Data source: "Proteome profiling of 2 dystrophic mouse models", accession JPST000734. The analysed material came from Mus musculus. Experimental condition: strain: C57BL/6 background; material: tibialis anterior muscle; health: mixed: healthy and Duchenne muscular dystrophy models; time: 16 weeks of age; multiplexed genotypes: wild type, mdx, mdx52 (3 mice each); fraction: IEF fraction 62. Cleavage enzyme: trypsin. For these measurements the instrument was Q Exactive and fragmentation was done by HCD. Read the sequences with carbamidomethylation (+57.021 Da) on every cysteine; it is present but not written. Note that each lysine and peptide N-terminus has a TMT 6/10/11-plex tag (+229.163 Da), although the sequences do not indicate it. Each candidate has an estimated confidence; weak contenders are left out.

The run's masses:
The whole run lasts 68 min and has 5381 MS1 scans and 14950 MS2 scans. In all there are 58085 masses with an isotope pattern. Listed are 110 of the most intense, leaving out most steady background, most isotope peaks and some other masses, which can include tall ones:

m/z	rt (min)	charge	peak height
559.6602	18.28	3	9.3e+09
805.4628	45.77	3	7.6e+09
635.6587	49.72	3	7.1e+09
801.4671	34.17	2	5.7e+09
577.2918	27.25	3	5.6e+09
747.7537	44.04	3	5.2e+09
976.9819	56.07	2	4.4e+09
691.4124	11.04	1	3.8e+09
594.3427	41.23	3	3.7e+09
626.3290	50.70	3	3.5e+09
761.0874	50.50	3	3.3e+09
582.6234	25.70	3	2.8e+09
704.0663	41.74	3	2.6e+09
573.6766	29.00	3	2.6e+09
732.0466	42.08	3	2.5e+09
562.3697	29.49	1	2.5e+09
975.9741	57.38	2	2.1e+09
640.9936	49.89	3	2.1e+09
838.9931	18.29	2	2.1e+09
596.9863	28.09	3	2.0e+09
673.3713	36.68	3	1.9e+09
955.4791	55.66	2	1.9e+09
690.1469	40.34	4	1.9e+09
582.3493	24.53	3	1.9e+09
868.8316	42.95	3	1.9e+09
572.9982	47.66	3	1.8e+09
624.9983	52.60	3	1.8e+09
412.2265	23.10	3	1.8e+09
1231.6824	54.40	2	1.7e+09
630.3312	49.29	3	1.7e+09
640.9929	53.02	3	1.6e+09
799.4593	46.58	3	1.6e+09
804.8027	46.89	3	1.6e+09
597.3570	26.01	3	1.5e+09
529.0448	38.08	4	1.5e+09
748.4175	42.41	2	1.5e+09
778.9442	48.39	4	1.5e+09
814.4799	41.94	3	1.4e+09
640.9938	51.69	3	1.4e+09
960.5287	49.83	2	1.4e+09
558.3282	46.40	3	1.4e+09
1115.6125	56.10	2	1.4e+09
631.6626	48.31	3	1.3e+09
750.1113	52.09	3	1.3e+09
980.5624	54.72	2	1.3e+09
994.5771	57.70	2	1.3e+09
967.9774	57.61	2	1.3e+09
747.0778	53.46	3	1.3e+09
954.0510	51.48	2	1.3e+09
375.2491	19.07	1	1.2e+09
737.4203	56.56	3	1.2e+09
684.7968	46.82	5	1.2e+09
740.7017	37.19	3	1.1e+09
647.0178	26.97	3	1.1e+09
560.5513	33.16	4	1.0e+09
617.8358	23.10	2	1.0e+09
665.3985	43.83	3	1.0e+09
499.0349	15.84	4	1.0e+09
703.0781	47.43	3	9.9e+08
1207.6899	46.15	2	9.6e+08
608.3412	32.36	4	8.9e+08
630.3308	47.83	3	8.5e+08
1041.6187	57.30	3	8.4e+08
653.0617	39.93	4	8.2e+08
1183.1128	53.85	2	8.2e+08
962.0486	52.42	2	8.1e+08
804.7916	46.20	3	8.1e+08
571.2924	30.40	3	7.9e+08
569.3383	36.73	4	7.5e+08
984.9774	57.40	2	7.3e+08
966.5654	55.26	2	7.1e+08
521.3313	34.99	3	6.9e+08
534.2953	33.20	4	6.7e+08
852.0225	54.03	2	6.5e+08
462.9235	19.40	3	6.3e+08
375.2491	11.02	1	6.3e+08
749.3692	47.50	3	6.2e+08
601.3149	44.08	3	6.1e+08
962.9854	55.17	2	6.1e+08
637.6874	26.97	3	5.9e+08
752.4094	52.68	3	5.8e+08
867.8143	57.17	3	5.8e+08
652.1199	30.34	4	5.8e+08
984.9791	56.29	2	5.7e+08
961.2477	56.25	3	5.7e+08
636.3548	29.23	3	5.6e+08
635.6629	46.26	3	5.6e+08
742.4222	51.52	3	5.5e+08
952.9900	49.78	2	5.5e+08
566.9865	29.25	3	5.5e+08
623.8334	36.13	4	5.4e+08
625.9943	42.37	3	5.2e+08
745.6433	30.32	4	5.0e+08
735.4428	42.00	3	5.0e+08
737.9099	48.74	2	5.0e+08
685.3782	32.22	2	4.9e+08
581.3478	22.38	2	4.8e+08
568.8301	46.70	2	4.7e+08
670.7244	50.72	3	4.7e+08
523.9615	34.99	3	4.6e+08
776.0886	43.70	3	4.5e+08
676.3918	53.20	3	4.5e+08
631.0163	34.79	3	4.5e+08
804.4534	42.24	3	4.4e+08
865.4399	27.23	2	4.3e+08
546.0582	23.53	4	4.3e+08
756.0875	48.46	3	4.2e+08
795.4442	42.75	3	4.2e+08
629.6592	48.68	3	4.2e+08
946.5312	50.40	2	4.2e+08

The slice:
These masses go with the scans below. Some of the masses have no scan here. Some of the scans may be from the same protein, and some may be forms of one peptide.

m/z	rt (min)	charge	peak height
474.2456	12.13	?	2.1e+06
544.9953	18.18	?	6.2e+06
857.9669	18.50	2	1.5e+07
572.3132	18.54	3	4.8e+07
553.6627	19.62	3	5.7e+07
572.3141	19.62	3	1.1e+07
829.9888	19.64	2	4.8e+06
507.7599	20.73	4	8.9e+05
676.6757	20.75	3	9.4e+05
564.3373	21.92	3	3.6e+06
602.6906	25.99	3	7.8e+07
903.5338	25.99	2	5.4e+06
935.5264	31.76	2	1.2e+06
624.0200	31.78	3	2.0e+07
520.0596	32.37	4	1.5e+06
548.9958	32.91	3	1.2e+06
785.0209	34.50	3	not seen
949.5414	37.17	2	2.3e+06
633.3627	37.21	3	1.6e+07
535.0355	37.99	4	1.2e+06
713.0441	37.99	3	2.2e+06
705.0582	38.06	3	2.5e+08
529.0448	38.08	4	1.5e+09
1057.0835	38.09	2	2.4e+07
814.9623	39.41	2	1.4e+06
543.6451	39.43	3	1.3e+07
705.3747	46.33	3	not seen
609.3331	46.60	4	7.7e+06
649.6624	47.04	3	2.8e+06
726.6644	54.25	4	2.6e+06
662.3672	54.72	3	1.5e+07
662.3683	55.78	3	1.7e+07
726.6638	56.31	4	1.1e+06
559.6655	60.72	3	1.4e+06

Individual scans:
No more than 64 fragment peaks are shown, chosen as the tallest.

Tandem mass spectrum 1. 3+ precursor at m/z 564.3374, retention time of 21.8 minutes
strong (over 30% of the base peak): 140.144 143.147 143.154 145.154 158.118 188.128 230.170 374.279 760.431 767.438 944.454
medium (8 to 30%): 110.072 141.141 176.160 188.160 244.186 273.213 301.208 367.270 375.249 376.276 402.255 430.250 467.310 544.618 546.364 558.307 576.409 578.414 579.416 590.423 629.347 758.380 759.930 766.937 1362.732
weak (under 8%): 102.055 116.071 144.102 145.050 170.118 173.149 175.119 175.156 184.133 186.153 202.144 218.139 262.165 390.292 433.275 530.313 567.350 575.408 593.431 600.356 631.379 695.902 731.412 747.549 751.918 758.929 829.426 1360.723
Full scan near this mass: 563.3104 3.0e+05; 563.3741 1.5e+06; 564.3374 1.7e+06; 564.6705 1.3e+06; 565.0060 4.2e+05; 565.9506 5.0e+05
Top candidate: unidentified

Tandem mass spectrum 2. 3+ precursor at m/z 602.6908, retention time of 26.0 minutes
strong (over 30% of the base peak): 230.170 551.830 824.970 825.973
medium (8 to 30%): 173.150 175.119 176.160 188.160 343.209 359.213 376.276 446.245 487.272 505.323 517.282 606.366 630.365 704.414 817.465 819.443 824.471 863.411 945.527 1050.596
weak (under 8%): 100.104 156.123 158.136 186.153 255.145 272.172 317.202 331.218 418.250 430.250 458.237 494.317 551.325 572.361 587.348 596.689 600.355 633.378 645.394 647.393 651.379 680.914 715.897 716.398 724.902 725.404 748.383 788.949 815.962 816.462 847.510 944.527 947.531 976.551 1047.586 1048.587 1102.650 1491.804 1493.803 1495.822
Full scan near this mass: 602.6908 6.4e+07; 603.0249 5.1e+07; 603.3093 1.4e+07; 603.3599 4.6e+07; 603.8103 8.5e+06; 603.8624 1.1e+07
Top candidate: SEALKDAQEK (prob. 99%)
Protein: Tropomyosin alpha-1 chain (Tpm1, P58771) (or a close relative)
Fragment matches: 376.28 = y1, 505.32 = y2, 633.38 = y3, 704.41 = y4, 819.44 = y5, 645.39 = y7++, 680.91 = y8++, 317.20 = b1, 446.25 = b2, 517.28 = b3, 630.37 = b4, 494.32 = b5++, 1102.65 = b6, 551.83 = b6++, 587.35 = b7++, 651.38 = b8++, 715.90 = b9++, 418.25 = a2, 596.69 = prec-H2O+++, 230.17 = whole tag, 716.40 = b9++ isotope

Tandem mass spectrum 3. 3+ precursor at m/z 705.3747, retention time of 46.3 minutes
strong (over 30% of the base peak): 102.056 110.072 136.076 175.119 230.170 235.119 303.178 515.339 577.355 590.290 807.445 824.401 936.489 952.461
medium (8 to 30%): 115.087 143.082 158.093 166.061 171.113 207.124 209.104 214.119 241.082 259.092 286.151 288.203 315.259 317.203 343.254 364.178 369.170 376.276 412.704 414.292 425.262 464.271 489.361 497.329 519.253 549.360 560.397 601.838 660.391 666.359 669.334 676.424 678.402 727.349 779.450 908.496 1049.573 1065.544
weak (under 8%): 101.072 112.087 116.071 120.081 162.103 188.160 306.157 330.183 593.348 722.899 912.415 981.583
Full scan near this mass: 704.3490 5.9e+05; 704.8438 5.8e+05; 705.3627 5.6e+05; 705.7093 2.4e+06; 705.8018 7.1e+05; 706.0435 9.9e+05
Top candidate: LATYEEILGAPHASEQR (prob. 99%)
Protein: Neuroblastoma amplified sequence (Nbas, E9Q411)
Fragment matches: 175.12 = y1, 303.18 = y2, 519.25 = y4, 590.29 = y5, 727.35 = y6, 364.18 = y6++, 824.40 = y7, 412.70 = y7++, 952.46 = y9, 1065.54 = y10, 343.25 = b1, 414.29 = b2, 515.34 = b3, 678.40 = b4, 807.45 = b5, 936.49 = b6, 1049.57 = b7, 158.09 = y1-NH3, 286.15 = y2-NH3, 497.33 = b3-H2O, 660.39 = b4-H2O, 315.26 = a1, 779.45 = a5, 908.50 = a6, 171.11 = internal LG, 207.12 = internal PH-CO, 209.10 = internal HA, 235.12 = internal PH, 241.08 = internal EE-H2O, 259.09 = internal EE, 306.16 = internal APH, 101.07 = Q immonium, 102.06 = E immonium, 110.07 = H immonium, 112.09 = R-NH3 immonium, 136.08 = Y immonium, 230.17 = whole tag

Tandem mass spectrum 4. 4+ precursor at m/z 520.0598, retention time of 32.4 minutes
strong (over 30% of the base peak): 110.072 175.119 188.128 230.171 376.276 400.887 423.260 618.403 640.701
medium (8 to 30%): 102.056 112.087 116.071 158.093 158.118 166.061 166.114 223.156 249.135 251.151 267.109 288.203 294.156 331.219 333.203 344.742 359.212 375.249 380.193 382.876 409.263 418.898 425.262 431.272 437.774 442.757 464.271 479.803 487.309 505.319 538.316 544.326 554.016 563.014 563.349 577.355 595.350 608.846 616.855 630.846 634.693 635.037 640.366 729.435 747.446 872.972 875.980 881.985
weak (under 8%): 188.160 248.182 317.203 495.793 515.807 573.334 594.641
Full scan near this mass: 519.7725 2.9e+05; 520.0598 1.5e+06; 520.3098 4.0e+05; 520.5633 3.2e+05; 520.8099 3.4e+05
Top candidate: EKEIEELKSER (prob. 99%)
Protein: Male-specific lethal 1 homolog (Msl1, Q6PDM1)
Fragment matches: 175.12 = y1, 431.27 = y5++, 495.79 = y6++, 616.86 = y8++, 359.21 = b1, 423.26 = b3++, 479.80 = b4++, 544.33 = b5++, 608.85 = b6++, 563.01 = b8+++, 635.04 = b10+++, 158.09 = y1-NH3, 331.22 = a1, 515.81 = prec-NH3++++, 729.44 = internal KEIE, 102.06 = E immonium, 112.09 = R-NH3 immonium, 230.17 = whole tag, 563.35 = b8+++ isotope

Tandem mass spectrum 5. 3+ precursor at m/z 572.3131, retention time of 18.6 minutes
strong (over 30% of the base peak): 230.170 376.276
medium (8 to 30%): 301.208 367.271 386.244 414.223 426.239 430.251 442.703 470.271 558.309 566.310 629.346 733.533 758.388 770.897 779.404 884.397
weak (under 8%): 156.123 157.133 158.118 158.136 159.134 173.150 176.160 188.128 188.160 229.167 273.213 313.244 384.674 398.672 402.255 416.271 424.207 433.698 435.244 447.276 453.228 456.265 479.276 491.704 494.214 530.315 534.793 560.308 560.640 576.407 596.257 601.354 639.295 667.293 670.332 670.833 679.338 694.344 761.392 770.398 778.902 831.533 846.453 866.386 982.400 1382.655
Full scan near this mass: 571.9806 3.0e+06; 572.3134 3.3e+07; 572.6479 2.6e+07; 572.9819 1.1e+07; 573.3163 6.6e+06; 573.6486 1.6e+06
Top candidate: AEQAEADKK, carrying a calcium ion in place of two protons (+37.947 Da) at an undetermined site (prob. 90%)
Protein: Tropomyosin alpha-1 chain (Tpm1, P58771) (or a close relative)
Fragment matches: 376.28 = y1, 733.53 = y2, 367.27 = y2++, 479.28 = y4++, 301.21 = b1, 430.25 = b2, 558.31 = b3, 629.35 = b4, 758.39 = b5, 982.40 = b7, 670.33 = b8++, 435.24 = y3-NH3++, 470.27 = y4-H2O++, 534.79 = y5-H2O++, 273.21 = a1, 402.26 = a2, 530.32 = a3, 601.35 = a4, 566.31 = prec-H2O+++, 230.17 = whole tag, 670.83 = b8++ isotope

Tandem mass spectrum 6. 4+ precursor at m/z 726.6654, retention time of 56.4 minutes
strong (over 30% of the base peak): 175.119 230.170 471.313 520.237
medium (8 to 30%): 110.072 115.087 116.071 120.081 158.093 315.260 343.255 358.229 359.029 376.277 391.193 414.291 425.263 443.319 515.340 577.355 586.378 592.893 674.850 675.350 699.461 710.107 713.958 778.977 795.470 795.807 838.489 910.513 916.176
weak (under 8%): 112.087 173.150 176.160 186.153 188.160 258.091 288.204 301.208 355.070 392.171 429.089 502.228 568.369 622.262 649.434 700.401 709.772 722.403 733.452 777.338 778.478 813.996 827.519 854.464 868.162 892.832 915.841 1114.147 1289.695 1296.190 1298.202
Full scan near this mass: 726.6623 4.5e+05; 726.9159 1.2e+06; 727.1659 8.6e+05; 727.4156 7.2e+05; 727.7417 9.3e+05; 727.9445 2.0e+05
Top candidate: LATALQKLEEAE(me)KAADESER (prob. 85%) or other (prob. 15%)
Protein: Tropomyosin alpha-1 chain (Tpm1, P58771) (or a close relative)
Fragment matches: 175.12 = y1, 391.19 = y3, 520.24 = y4, 777.34 = y7, 674.85 = y10++, 854.46 = y19+++, 343.26 = b1, 414.29 = b2, 515.34 = b3, 586.38 = b4, 699.46 = b5, 827.52 = b6, 592.89 = b7++, 649.43 = b8++, 713.96 = b9++, 778.48 = b10++, 814.00 = b11++, 709.77 = b13+++, 733.45 = b14+++, 795.47 = b16+++, 838.49 = b17+++, 910.51 = b19+++, 158.09 = y1-NH3, 502.23 = y4-H2O, 568.37 = b4-H2O, 315.26 = a1, 722.40 = prec-NH3++++, 112.09 = R-NH3 immonium, 230.17 = whole tag, 675.35 = y10++ isotope, 778.98 = b10++ isotope, 795.81 = b16+++ isotope

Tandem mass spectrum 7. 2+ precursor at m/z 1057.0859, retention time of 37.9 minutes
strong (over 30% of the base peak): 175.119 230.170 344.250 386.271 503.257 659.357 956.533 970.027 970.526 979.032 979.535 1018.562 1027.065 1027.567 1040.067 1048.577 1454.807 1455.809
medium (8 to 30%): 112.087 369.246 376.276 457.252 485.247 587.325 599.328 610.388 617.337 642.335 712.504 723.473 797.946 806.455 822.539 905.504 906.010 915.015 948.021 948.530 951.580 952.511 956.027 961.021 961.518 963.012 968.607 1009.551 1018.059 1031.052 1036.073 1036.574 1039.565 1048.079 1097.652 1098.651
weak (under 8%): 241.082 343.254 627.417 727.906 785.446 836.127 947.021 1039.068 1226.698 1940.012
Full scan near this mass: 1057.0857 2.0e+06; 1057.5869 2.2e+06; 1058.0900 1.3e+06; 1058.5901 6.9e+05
Top candidate: RIQLVEEELDRAQER (prob. 99%)
Protein: Tropomyosin alpha-1 chain (Tpm1, P58771) (or a close relative)
Fragment matches: 175.12 = y1, 503.26 = y4, 659.36 = y5, 386.27 = b1, 627.42 = b3, 968.61 = b6, 1097.65 = b7, 1226.70 = b8, 1454.81 = b10, 727.91 = b10++, 905.50 = b13++, 970.03 = b14++, 485.25 = y4-H2O, 642.34 = y5-NH3, 610.39 = b3-NH3, 723.47 = b4-NH3, 822.54 = b5-NH3, 951.58 = b6-NH3, 961.02 = b14-H2O++, 961.52 = b14-NH3++, 1048.08 = prec-H2O++, 1048.58 = prec-NH3++, 112.09 = R-NH3 immonium, 230.17 = whole tag, 906.01 = b13++ isotope, 970.53 = b14++ isotope, 1098.65 = b7 isotope, 1455.81 = b10 isotope

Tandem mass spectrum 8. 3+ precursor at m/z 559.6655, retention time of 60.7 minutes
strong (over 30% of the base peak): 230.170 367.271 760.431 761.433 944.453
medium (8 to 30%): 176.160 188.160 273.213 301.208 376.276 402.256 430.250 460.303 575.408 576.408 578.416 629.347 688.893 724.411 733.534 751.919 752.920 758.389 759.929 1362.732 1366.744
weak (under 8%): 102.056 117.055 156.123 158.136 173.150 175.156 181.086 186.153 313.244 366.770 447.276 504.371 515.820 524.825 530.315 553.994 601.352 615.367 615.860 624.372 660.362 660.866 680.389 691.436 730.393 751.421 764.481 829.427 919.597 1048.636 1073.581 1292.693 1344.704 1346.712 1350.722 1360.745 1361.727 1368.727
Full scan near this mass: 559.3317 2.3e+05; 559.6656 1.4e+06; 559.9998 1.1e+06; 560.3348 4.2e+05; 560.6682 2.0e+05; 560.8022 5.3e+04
Against scan 5, this peptide measures about 37.94 Da lighter. Shared peaks include scan 5's b1, b2, b4, b5, y1, y2 and y2++. Shifted by that mass, divided by the ion's charge: scan 5's b7 to 944.45, y4++ to 460.30.
Top candidate: AEQAEADKK (prob. 99%)
Protein: Tropomyosin alpha-1 chain (Tpm1, P58771) (or a close relative)
Fragment matches: 376.28 = y1, 733.53 = y2, 367.27 = y2++, 919.60 = y4, 460.30 = y4++, 1048.64 = y5, 524.83 = y5++, 624.37 = y7++, 688.89 = y8++, 301.21 = b1, 430.25 = b2, 629.35 = b4, 758.39 = b5, 829.43 = b6, 944.45 = b7, 515.82 = y5-H2O++, 615.37 = y7-H2O++, 615.86 = y7-NH3++, 273.21 = a1, 402.26 = a2, 530.32 = a3, 601.35 = a4, 730.39 = a5, 553.99 = prec-NH3+++, 102.06 = E immonium, 230.17 = whole tag

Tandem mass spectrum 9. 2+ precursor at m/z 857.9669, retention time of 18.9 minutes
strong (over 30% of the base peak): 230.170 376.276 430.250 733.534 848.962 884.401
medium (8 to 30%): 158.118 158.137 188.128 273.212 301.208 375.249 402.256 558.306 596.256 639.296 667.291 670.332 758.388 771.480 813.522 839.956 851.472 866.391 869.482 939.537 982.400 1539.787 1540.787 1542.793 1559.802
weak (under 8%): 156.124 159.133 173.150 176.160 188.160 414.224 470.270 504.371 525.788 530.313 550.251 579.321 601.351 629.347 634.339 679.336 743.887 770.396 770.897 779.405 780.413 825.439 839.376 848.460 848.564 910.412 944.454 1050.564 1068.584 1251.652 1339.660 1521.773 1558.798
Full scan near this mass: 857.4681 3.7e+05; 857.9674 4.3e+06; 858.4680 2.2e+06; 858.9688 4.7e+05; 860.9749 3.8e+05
Same neutral mass as scan 5, in a different charge state and at about the same time. A modification may sit on another residue here, which would move the fragments between the two sites. Recurring here: that scan's b1, b2, b3, b4, b7, b8++, y1 and y2.
Top candidate: AEQAEADKK with a calcium ion in place of two protons (+37.947 Da) (unlocalised) (prob. 90%)
Protein: Tropomyosin alpha-1 chain (Tpm1, P58771) (or a close relative)
Fragment matches: 376.28 = y1, 733.53 = y2, 848.56 = y3, 579.32 = y6++, 301.21 = b1, 430.25 = b2, 558.31 = b3, 629.35 = b4, 982.40 = b7, 1339.66 = b8, 670.33 = b8++, 1068.58 = y5-H2O, 634.34 = y7-H2O++, 273.21 = a1, 402.26 = a2, 530.31 = a3, 601.35 = a4, 848.96 = prec-H2O++, 230.17 = whole tag

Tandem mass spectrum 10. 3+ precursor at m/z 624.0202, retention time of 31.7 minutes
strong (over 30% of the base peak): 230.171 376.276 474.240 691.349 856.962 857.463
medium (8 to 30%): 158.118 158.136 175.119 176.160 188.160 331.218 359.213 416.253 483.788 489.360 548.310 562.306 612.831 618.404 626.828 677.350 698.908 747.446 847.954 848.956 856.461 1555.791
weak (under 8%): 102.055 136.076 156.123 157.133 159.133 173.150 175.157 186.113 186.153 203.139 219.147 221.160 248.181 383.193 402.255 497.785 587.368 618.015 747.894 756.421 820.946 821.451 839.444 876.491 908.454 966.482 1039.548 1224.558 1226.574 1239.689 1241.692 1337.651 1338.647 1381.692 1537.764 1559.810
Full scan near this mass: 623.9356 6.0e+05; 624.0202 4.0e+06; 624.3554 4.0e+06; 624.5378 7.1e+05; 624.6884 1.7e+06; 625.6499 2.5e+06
Top candidate: EDKYEEEIK (prob. 99%)
Protein: Tropomyosin alpha-1 chain (Tpm1, P58771) (or a close relative)
Fragment matches: 376.28 = y1, 489.36 = y2, 618.40 = y3, 747.45 = y4, 876.49 = y5, 1039.55 = y6, 698.91 = y7++, 756.42 = y8++, 359.21 = b1, 474.24 = b2, 416.25 = b3++, 497.79 = b4++, 562.31 = b5++, 626.83 = b6++, 1381.69 = b7, 691.35 = b7++, 747.89 = b8++, 331.22 = a1, 618.02 = prec-H2O+++, 102.06 = E immonium, 136.08 = Y immonium, 230.17 = whole tag

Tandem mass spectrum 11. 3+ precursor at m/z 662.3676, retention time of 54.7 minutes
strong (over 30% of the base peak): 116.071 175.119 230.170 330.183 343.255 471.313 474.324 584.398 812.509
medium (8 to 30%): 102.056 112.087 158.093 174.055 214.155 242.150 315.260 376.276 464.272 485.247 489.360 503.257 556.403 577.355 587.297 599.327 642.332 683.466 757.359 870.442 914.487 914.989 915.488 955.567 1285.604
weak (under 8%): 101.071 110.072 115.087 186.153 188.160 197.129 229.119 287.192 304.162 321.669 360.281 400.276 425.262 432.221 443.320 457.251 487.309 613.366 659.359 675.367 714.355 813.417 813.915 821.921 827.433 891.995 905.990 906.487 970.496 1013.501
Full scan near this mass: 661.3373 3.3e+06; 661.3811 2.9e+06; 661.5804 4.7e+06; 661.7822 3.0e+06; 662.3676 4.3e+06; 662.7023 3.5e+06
Relative to scan 7, the neutral mass is about 128.08 Da lighter. The peaks in common include that scan's y1, y4 and y5. Shifted by that mass, divided by the ion's charge: scan 7's b14++ to 905.99 (b13++ here).
Top candidate: IQLVEE(me)E(me)LDRAQER (prob. 90%)
Protein: Tropomyosin alpha-1 chain (Tpm1, P58771) (or a close relative)
Fragment matches: 175.12 = y1, 304.16 = y2, 432.22 = y3, 503.26 = y4, 659.36 = y5, 330.18 = y5++, 587.30 = y9++, 821.92 = y13++, 343.26 = b1, 471.31 = b2, 584.40 = b3, 683.47 = b4, 812.51 = b5, 955.57 = b6, 905.99 = b13++, 158.09 = y1-NH3, 485.25 = y4-H2O, 642.33 = y5-NH3, 321.67 = y5-NH3++, 757.36 = y6-NH3, 870.44 = y7-NH3, 1013.50 = y8-NH3, 1285.60 = y10-NH3, 813.42 = y13-NH3++, 315.26 = a1, 443.32 = a2, 556.40 = a3, 214.16 = internal QL-CO, 229.12 = internal VE, 242.15 = internal QL, 101.07 = Q immonium, 102.06 = E immonium, 112.09 = R-NH3 immonium, 230.17 = whole tag, 813.92 = y13-NH3++ isotope, 906.49 = b13++ isotope

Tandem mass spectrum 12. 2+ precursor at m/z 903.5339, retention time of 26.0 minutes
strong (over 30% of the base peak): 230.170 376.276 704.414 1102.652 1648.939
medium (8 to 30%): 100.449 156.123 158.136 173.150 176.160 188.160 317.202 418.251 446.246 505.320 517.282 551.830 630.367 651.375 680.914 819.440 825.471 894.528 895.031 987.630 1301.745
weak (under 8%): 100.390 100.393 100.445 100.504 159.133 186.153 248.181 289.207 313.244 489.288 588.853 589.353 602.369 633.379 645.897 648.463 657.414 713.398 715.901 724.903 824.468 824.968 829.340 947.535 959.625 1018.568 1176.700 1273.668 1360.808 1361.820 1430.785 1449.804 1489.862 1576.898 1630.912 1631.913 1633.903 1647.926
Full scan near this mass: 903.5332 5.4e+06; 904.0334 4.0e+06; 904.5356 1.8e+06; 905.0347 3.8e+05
The same neutral mass as scan 2, at another charge and at about the same time. Recurring here: that scan's b8++, b9++, y1, y2, y3, y4, y5 and y8++.
Top candidate: SEALKDAQEK (prob. 99%)
Protein: Tropomyosin alpha-1 chain (Tpm1, P58771) (or a close relative)
Fragment matches: 376.28 = y1, 505.32 = y2, 633.38 = y3, 704.41 = y4, 819.44 = y5, 1176.70 = y6, 588.85 = y6++, 680.91 = y8++, 1489.86 = y9, 317.20 = b1, 446.25 = b2, 517.28 = b3, 630.37 = b4, 987.63 = b5, 1102.65 = b6, 551.83 = b6++, 1301.75 = b8, 651.38 = b8++, 1430.79 = b9, 715.90 = b9++, 289.21 = a1, 418.25 = a2, 489.29 = a3, 602.37 = a4, 959.63 = a5, 894.53 = prec-H2O++, 657.41 = internal ALKD, 230.17 = whole tag, 589.35 = y6++ isotope, 895.03 = prec-H2O++ isotope

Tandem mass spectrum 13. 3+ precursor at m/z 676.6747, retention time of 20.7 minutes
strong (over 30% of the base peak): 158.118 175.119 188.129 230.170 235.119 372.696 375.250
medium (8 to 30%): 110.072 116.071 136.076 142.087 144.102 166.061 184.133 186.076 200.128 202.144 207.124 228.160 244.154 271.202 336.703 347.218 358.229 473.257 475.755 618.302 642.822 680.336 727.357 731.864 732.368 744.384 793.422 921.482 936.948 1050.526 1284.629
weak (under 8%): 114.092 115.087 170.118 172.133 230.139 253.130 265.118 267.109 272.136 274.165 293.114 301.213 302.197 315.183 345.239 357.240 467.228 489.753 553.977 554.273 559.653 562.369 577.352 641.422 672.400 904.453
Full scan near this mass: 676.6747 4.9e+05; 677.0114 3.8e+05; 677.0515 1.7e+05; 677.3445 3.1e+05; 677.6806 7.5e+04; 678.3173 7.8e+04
Top candidate: QDRDPHEQLGGVYER (prob. 99%)
Protein: GTP-binding protein REM 1 (Rem1, O35929)
Fragment matches: 175.12 = y1, 467.23 = y3, 680.34 = y6, 793.42 = y7, 921.48 = y8, 1050.53 = y9, 1284.63 = y11, 642.82 = y11++, 358.23 = b1, 473.26 = b2, 315.18 = b3++, 744.38 = b4, 372.70 = b4++, 489.75 = b6++, 554.27 = b7++, 618.30 = b8++, 731.86 = b11++, 904.45 = y8-NH3, 727.36 = b4-NH3, 110.07 = H immonium, 136.08 = Y immonium, 230.17 = whole tag, 732.37 = b11++ isotope

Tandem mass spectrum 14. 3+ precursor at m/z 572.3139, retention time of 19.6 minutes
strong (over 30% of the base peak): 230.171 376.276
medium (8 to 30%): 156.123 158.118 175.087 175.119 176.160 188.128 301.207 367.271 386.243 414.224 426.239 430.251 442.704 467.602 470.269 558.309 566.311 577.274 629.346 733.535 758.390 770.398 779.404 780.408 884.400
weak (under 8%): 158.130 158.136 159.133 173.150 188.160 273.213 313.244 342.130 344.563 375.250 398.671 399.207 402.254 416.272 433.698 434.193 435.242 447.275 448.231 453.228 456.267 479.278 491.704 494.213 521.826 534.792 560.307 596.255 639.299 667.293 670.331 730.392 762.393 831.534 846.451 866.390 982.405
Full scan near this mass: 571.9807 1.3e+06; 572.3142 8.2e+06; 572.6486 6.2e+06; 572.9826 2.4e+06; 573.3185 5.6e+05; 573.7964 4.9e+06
The same neutral mass and time as scan 9, whose b2, b3, b4, b7, b8++ and y2 recur. So this is probably the same peptide, although on its own this scan gives no match.
Top candidate: none found

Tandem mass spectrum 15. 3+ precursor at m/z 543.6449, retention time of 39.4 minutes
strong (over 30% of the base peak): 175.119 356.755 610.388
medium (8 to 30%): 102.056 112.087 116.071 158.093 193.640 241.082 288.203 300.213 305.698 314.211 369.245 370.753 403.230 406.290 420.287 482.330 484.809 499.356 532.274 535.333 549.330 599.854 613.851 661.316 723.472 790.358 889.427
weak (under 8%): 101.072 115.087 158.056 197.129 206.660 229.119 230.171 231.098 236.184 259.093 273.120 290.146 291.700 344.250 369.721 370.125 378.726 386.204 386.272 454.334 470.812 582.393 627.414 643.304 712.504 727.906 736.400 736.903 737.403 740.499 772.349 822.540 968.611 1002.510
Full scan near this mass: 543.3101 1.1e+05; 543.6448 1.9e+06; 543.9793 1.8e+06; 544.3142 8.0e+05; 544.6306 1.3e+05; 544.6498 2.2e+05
Compared with scan 7, this peptide measures about 484.24 Da lighter. The peaks in common include scan 7's b1, b3, b6, b10++ and y1.
Top candidate: RIQLVEEELDR (prob. 99%)
Protein: Tropomyosin alpha-1 chain (Tpm1, P58771) (or a close relative)
Fragment matches: 175.12 = y1, 290.15 = y2, 403.23 = y3, 532.27 = y4, 661.32 = y5, 790.36 = y6, 889.43 = y7, 1002.51 = y8, 386.27 = b1, 193.64 = b1++, 499.36 = b2, 627.41 = b3, 314.21 = b3++, 740.50 = b4, 370.75 = b4++, 420.29 = b5++, 968.61 = b6, 484.81 = b6++, 549.33 = b7++, 613.85 = b8++, 727.91 = b10++, 158.09 = y1-NH3, 273.12 = y2-NH3, 386.20 = y3-NH3, 643.30 = y5-H2O, 772.35 = y6-H2O, 482.33 = b2-NH3, 610.39 = b3-NH3, 305.70 = b3-NH3++, 723.47 = b4-NH3, 822.54 = b5-NH3, 712.50 = a4, 229.12 = internal VE, 231.10 = internal EE-CO, 241.08 = internal EE-H2O, 259.09 = internal EE, 101.07 = Q immonium, 102.06 = E immonium, 112.09 = R-NH3 immonium, 230.17 = whole tag

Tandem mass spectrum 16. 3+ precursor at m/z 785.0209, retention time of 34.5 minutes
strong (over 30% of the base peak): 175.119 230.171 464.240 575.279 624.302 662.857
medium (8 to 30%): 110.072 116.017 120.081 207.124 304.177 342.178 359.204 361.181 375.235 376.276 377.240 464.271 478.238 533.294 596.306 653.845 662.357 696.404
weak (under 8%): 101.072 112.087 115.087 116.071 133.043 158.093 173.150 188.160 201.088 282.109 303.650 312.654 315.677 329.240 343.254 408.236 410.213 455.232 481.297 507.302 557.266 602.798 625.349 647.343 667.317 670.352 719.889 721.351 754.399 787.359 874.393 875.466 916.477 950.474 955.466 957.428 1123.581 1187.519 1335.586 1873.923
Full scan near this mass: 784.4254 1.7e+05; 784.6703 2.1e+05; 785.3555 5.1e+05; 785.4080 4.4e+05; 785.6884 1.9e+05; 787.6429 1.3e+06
Top candidate: FSCPPHFTEM(ox)SPDSEPSR (prob. 99%)
Protein: DNA-directed RNA polymerase I subunit RPA34 (Polr1g, Q76KJ5)
Fragment matches: 175.12 = y1, 359.20 = y3, 575.28 = y5, 787.36 = y7, 874.39 = y8, 377.24 = b1, 464.27 = b2, 624.30 = b3, 721.35 = b4, 955.47 = b6, 478.24 = b6++, 158.09 = y1-NH3, 342.18 = y3-NH3, 557.27 = y5-H2O, 957.43 = y9-CH4SO, 1187.52 = y11-CH4SO, 596.31 = a3, 110.07 = H immonium, 112.09 = R-NH3 immonium, 120.08 = F immonium, 133.04 = C(cam) immonium, 230.17 = whole tag

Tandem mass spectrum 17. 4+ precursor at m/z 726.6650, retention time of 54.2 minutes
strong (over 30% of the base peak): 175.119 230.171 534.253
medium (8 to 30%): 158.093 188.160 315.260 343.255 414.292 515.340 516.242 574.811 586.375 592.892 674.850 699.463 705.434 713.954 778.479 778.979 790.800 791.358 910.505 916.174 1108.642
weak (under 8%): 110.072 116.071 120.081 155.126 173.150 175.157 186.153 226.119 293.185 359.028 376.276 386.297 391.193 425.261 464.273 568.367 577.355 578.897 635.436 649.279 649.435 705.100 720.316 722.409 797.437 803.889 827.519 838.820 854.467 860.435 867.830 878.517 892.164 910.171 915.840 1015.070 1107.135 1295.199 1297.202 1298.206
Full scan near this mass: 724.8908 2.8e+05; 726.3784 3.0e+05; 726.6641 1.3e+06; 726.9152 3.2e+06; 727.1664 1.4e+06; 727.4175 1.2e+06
The same precursor as scan 6, but 2 min earlier. A modification may sit on another residue here, which would move the fragments between the two sites. The peaks in common include that scan's b8++, b9++, b10++, b19+++, y1, y3, y10++ and y19+++.
Top candidate: LATALQKLEEAEKAADE(me)SER (prob. 80%) or LATALQKLEEAEKAADESE(me)R (prob. 5%)
Protein: Tropomyosin alpha-1 chain (Tpm1, P58771) (or a close relative)
Fragment matches (best match): 175.12 = y1, 391.19 = y3, 534.25 = y4, 649.28 = y5, 720.32 = y6, 791.36 = y7, 574.81 = y8++, 674.85 = y10++, 803.89 = y12++, 860.44 = y13++, 854.47 = y19+++, 343.26 = b1, 414.29 = b2, 515.34 = b3, 586.38 = b4, 699.46 = b5, 827.52 = b6, 592.89 = b7++, 649.44 = b8++, 713.95 = b9++, 778.48 = b10++, 878.52 = b12++, 705.10 = b13+++, 790.80 = b16+++, 910.51 = b19+++, 158.09 = y1-NH3, 516.24 = y4-H2O, 568.37 = b4-H2O, 315.26 = a1, 386.30 = a2, 722.41 = prec-NH3++++, 230.17 = whole tag, 705.43 = b13+++ isotope, 778.98 = b10++ isotope

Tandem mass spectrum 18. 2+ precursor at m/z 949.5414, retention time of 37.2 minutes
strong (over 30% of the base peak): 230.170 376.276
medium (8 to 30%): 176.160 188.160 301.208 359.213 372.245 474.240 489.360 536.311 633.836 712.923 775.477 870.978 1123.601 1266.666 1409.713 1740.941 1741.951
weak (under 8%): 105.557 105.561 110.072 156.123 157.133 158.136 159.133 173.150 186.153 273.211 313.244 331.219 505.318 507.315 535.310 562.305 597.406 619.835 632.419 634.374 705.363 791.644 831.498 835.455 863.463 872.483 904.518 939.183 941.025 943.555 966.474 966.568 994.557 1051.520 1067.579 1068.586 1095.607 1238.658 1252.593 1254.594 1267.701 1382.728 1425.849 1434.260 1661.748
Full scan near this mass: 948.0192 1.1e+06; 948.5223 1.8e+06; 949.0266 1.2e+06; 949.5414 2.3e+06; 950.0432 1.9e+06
Against scan 10, this peptide measures about 28.03 Da heavier. Recurring here: that scan's b1, b2, b5++, y1 and y2. Moved by the same mass, divided by the ion's charge: that scan's b7 to 1409.71, b7++ to 705.36, y4 to 775.48, y5 to 904.52, y6 to 1067.58.
Top candidate: EDKYEE(me)E(me)IK (prob. 90%)
Protein: Tropomyosin alpha-1 chain (Tpm1, P58771) (or a close relative)
Fragment matches: 376.28 = y1, 489.36 = y2, 632.42 = y3, 775.48 = y4, 904.52 = y5, 1067.58 = y6, 712.92 = y7++, 359.21 = b1, 474.24 = b2, 831.50 = b3, 994.56 = b4, 1123.60 = b5, 562.31 = b5++, 1266.67 = b6, 633.84 = b6++, 1409.71 = b7, 705.36 = b7++, 331.22 = a1, 966.57 = a4, 1095.61 = a5, 941.03 = prec-NH3++, 230.17 = whole tag

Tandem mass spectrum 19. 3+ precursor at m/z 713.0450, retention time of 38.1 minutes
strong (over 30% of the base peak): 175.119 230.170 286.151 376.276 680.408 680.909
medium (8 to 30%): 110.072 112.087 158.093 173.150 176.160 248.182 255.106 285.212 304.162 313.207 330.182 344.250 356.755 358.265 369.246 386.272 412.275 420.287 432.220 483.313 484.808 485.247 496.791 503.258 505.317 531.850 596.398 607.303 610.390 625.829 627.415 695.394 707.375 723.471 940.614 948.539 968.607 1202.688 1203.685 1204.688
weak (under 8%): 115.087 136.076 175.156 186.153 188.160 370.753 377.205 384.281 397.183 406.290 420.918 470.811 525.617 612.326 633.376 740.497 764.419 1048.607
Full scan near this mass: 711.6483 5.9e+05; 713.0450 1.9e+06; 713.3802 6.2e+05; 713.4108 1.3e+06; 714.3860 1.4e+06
Compared with scan 7, the neutral mass is about 23.96 Da heavier. The peaks in common include scan 7's b1, b3, b6, y1 and y4.
Top candidate: RIQLVEEELDRAQER, carrying an aluminium ion in place of three protons (+23.958 Da) at an undetermined site (prob. 90%)
Protein: Tropomyosin alpha-1 chain (Tpm1, P58771) (or a close relative)
Fragment matches: 175.12 = y1, 304.16 = y2, 432.22 = y3, 503.26 = y4, 330.18 = y5++, 386.27 = b1, 627.42 = b3, 740.50 = b4, 370.75 = b4++, 420.29 = b5++, 968.61 = b6, 484.81 = b6++, 625.83 = b8++, 158.09 = y1-NH3, 286.15 = y2-H2O, 485.25 = y4-H2O, 610.39 = b3-NH3, 723.47 = b4-NH3, 940.61 = a6, 707.38 = prec-NH3+++, 112.09 = R-NH3 immonium, 230.17 = whole tag

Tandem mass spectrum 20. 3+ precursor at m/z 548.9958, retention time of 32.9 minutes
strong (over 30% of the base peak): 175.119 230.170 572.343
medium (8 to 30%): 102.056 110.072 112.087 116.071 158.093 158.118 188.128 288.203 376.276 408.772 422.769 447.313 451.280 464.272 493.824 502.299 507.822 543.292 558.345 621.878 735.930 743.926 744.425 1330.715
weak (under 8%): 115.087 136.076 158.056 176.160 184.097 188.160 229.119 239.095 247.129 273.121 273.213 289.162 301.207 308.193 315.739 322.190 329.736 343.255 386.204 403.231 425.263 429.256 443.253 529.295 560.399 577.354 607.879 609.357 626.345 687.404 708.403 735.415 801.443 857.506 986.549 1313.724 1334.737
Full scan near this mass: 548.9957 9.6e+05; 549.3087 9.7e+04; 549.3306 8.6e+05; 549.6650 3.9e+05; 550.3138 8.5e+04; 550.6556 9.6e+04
Top candidate: AKGEGIEVLDR (prob. 99%)
Protein: Liprin-beta-1 (Ppfibp1, Q8C8U0)
Fragment matches: 175.12 = y1, 403.23 = y3, 502.30 = y4, 744.43 = y6, 801.44 = y7, 301.21 = b1, 329.74 = b2++, 422.77 = b4++, 451.28 = b5++, 507.82 = b6++, 572.34 = b7++, 621.88 = b8++, 735.93 = b10++, 158.09 = y1-NH3, 273.12 = y2-NH3, 386.20 = y3-NH3, 273.21 = a1, 229.12 = internal EV, 102.06 = E immonium, 112.09 = R-NH3 immonium, 230.17 = whole tag

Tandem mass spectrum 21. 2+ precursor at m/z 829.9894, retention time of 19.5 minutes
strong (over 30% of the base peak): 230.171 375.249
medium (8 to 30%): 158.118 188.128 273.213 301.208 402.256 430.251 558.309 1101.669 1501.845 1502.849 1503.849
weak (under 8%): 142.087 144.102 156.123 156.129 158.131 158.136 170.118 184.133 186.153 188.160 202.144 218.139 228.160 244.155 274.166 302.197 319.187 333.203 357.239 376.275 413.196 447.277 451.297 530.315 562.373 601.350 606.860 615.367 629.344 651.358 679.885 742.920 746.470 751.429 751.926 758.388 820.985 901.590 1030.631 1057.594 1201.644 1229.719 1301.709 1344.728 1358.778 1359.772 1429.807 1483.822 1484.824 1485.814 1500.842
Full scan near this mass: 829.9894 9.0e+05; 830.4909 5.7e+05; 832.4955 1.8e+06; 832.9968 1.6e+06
Compared with scan 8, the neutral mass is about 18.01 Da lighter. Recurring here: that scan's b1, b2, b4, b5 and y1. Moved by the same mass, divided by the ion's charge: scan 8's y4 to 901.59, y4++ to 451.30, y5 to 1030.63, y7++ to 615.37, y8++ to 679.89.
Top candidate: AEQAEAD(-h2o)KK (prob. 90%)
Protein: Tropomyosin alpha-1 chain (Tpm1, P58771) (or a close relative)
Fragment matches: 376.28 = y1, 901.59 = y4, 451.30 = y4++, 1030.63 = y5, 1101.67 = y6, 1229.72 = y7, 615.37 = y7++, 1358.78 = y8, 679.89 = y8++, 301.21 = b1, 430.25 = b2, 558.31 = b3, 629.34 = b4, 758.39 = b5, 273.21 = a1, 402.26 = a2, 530.32 = a3, 601.35 = a4, 820.99 = prec-H2O++, 230.17 = whole tag, 1359.77 = y8 isotope

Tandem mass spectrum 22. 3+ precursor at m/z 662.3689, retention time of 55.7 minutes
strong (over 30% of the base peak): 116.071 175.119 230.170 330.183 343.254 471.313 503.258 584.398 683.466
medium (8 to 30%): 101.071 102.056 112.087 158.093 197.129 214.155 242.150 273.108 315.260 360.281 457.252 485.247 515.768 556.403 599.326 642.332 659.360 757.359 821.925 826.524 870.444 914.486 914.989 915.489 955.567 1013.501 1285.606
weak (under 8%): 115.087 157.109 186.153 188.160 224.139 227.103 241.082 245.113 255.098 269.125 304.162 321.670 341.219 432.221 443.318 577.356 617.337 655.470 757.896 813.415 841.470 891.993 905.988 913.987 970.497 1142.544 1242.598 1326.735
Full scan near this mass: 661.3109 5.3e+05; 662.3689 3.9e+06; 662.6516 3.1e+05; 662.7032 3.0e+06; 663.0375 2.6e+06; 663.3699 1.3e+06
Same precursor as scan 11. A modification may sit on another residue here, which would move the fragments between the two sites. The peaks in common include that scan's b13++, y1, y2, y3, y4, y5, y5++ and y13++.
Top candidate: IQLVE(me)EE(me)LDRAQER (prob. 90%)
Protein: Tropomyosin alpha-1 chain (Tpm1, P58771) (or a close relative)
Fragment matches: 175.12 = y1, 304.16 = y2, 432.22 = y3, 503.26 = y4, 659.36 = y5, 330.18 = y5++, 515.77 = y8++, 757.90 = y12++, 821.93 = y13++, 343.25 = b1, 471.31 = b2, 584.40 = b3, 683.47 = b4, 826.52 = b5, 955.57 = b6, 1326.74 = b9, 841.47 = b12++, 905.99 = b13++, 157.11 = y1-H2O, 158.09 = y1-NH3, 485.25 = y4-H2O, 642.33 = y5-NH3, 321.67 = y5-NH3++, 757.36 = y6-NH3, 870.44 = y7-NH3, 1013.50 = y8-NH3, 1142.54 = y9-NH3, 1285.61 = y10-NH3, 813.42 = y13-NH3++, 315.26 = a1, 443.32 = a2, 556.40 = a3, 655.47 = a4, 214.16 = internal QL-CO, 242.15 = internal QL, 245.11 = internal E(me)E-CO, 255.10 = internal E(me)E-H2O, 273.11 = internal E(me)E, 341.22 = internal QLV, 101.07 = Q immonium, 102.06 = E immonium, 112.09 = R-NH3 immonium, 230.17 = whole tag

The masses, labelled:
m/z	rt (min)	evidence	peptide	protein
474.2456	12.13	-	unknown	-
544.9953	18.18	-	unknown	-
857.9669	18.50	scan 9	AEQAEADKK with a calcium ion in place of two protons (+37.947 Da) (unlocalised)	Tpm1 (or a close relative)
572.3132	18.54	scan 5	AEQAEADKK, carrying a calcium ion in place of two protons (+37.947 Da) at an undetermined site	Tpm1 (or a close relative)
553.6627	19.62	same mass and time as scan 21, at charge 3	AEQAEAD(-h2o)KK	Tpm1 (or a close relative)
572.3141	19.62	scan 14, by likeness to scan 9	AEQAEADKK + a calcium ion in place of two protons (+37.947 Da) (site open)	Tpm1 (or a close relative)
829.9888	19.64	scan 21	AEQAEAD(-h2o)KK	Tpm1 (or a close relative)
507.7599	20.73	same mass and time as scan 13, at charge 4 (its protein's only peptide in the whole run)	QDRDPHEQLGGVYER	Rem1 (rests on one peptide)
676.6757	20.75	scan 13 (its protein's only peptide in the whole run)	QDRDPHEQLGGVYER	Rem1 (rests on one peptide)
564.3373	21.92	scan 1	unknown	-
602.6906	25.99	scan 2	SEALKDAQEK	Tpm1 (or a close relative)
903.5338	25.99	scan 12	SEALKDAQEK	Tpm1 (or a close relative)
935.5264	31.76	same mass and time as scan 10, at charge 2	EDKYEEEIK	Tpm1 (or a close relative)
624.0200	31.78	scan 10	EDKYEEEIK	Tpm1 (or a close relative)
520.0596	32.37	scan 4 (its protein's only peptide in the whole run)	EKEIEELKSER	Msl1 (rests on one peptide)
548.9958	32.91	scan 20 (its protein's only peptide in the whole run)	AKGEGIEVLDR	Ppfibp1 (rests on one peptide)
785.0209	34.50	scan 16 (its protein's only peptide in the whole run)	FSCPPHFTEM(ox)SPDSEPSR	Polr1g (rests on one peptide)
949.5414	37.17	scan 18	EDKYEE(me)E(me)IK	Tpm1 (or a close relative)
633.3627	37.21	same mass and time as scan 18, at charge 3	EDKYEE(me)E(me)IK	Tpm1 (or a close relative)
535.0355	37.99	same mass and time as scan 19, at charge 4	RIQLVEEELDRAQER + an aluminium ion in place of three protons (+23.958 Da) (site open)	Tpm1 (or a close relative)
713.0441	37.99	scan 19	RIQLVEEELDRAQER plus an aluminium ion in place of three protons (+23.958 Da), site not determined	Tpm1 (or a close relative)
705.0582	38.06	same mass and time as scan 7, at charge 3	RIQLVEEELDRAQER	Tpm1 (or a close relative)
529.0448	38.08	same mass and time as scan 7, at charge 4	RIQLVEEELDRAQER	Tpm1 (or a close relative)
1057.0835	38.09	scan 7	RIQLVEEELDRAQER	Tpm1 (or a close relative)
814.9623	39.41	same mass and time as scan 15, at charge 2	RIQLVEEELDR	Tpm1 (or a close relative)
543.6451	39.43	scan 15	RIQLVEEELDR	Tpm1 (or a close relative)
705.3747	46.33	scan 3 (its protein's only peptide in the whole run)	LATYEEILGAPHASEQR	Nbas (rests on one peptide)
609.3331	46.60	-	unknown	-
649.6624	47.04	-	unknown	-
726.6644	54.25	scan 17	LATALQKLEEAEKAADE(me)SER (site uncertain)	Tpm1 (or a close relative)
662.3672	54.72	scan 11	IQLVEE(me)E(me)LDRAQER	Tpm1 (or a close relative)
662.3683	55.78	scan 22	IQLVE(me)EE(me)LDRAQER	Tpm1 (or a close relative)
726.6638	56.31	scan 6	LATALQKLEEAE(me)KAADESER	Tpm1 (or a close relative)
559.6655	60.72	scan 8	AEQAEADKK	Tpm1 (or a close relative)

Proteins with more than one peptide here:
- Scans 2, 5, 6, 7, 8, 9, 10, 11, 12, 15, 17, 18, 19, 21 and 22: 7 peptides of Tropomyosin alpha-1 chain (Tpm1, P58771). These scans cover residues 22-30, 61-70, 91-125 and 218-226 of its 284 residues. Each could also come from a close relative.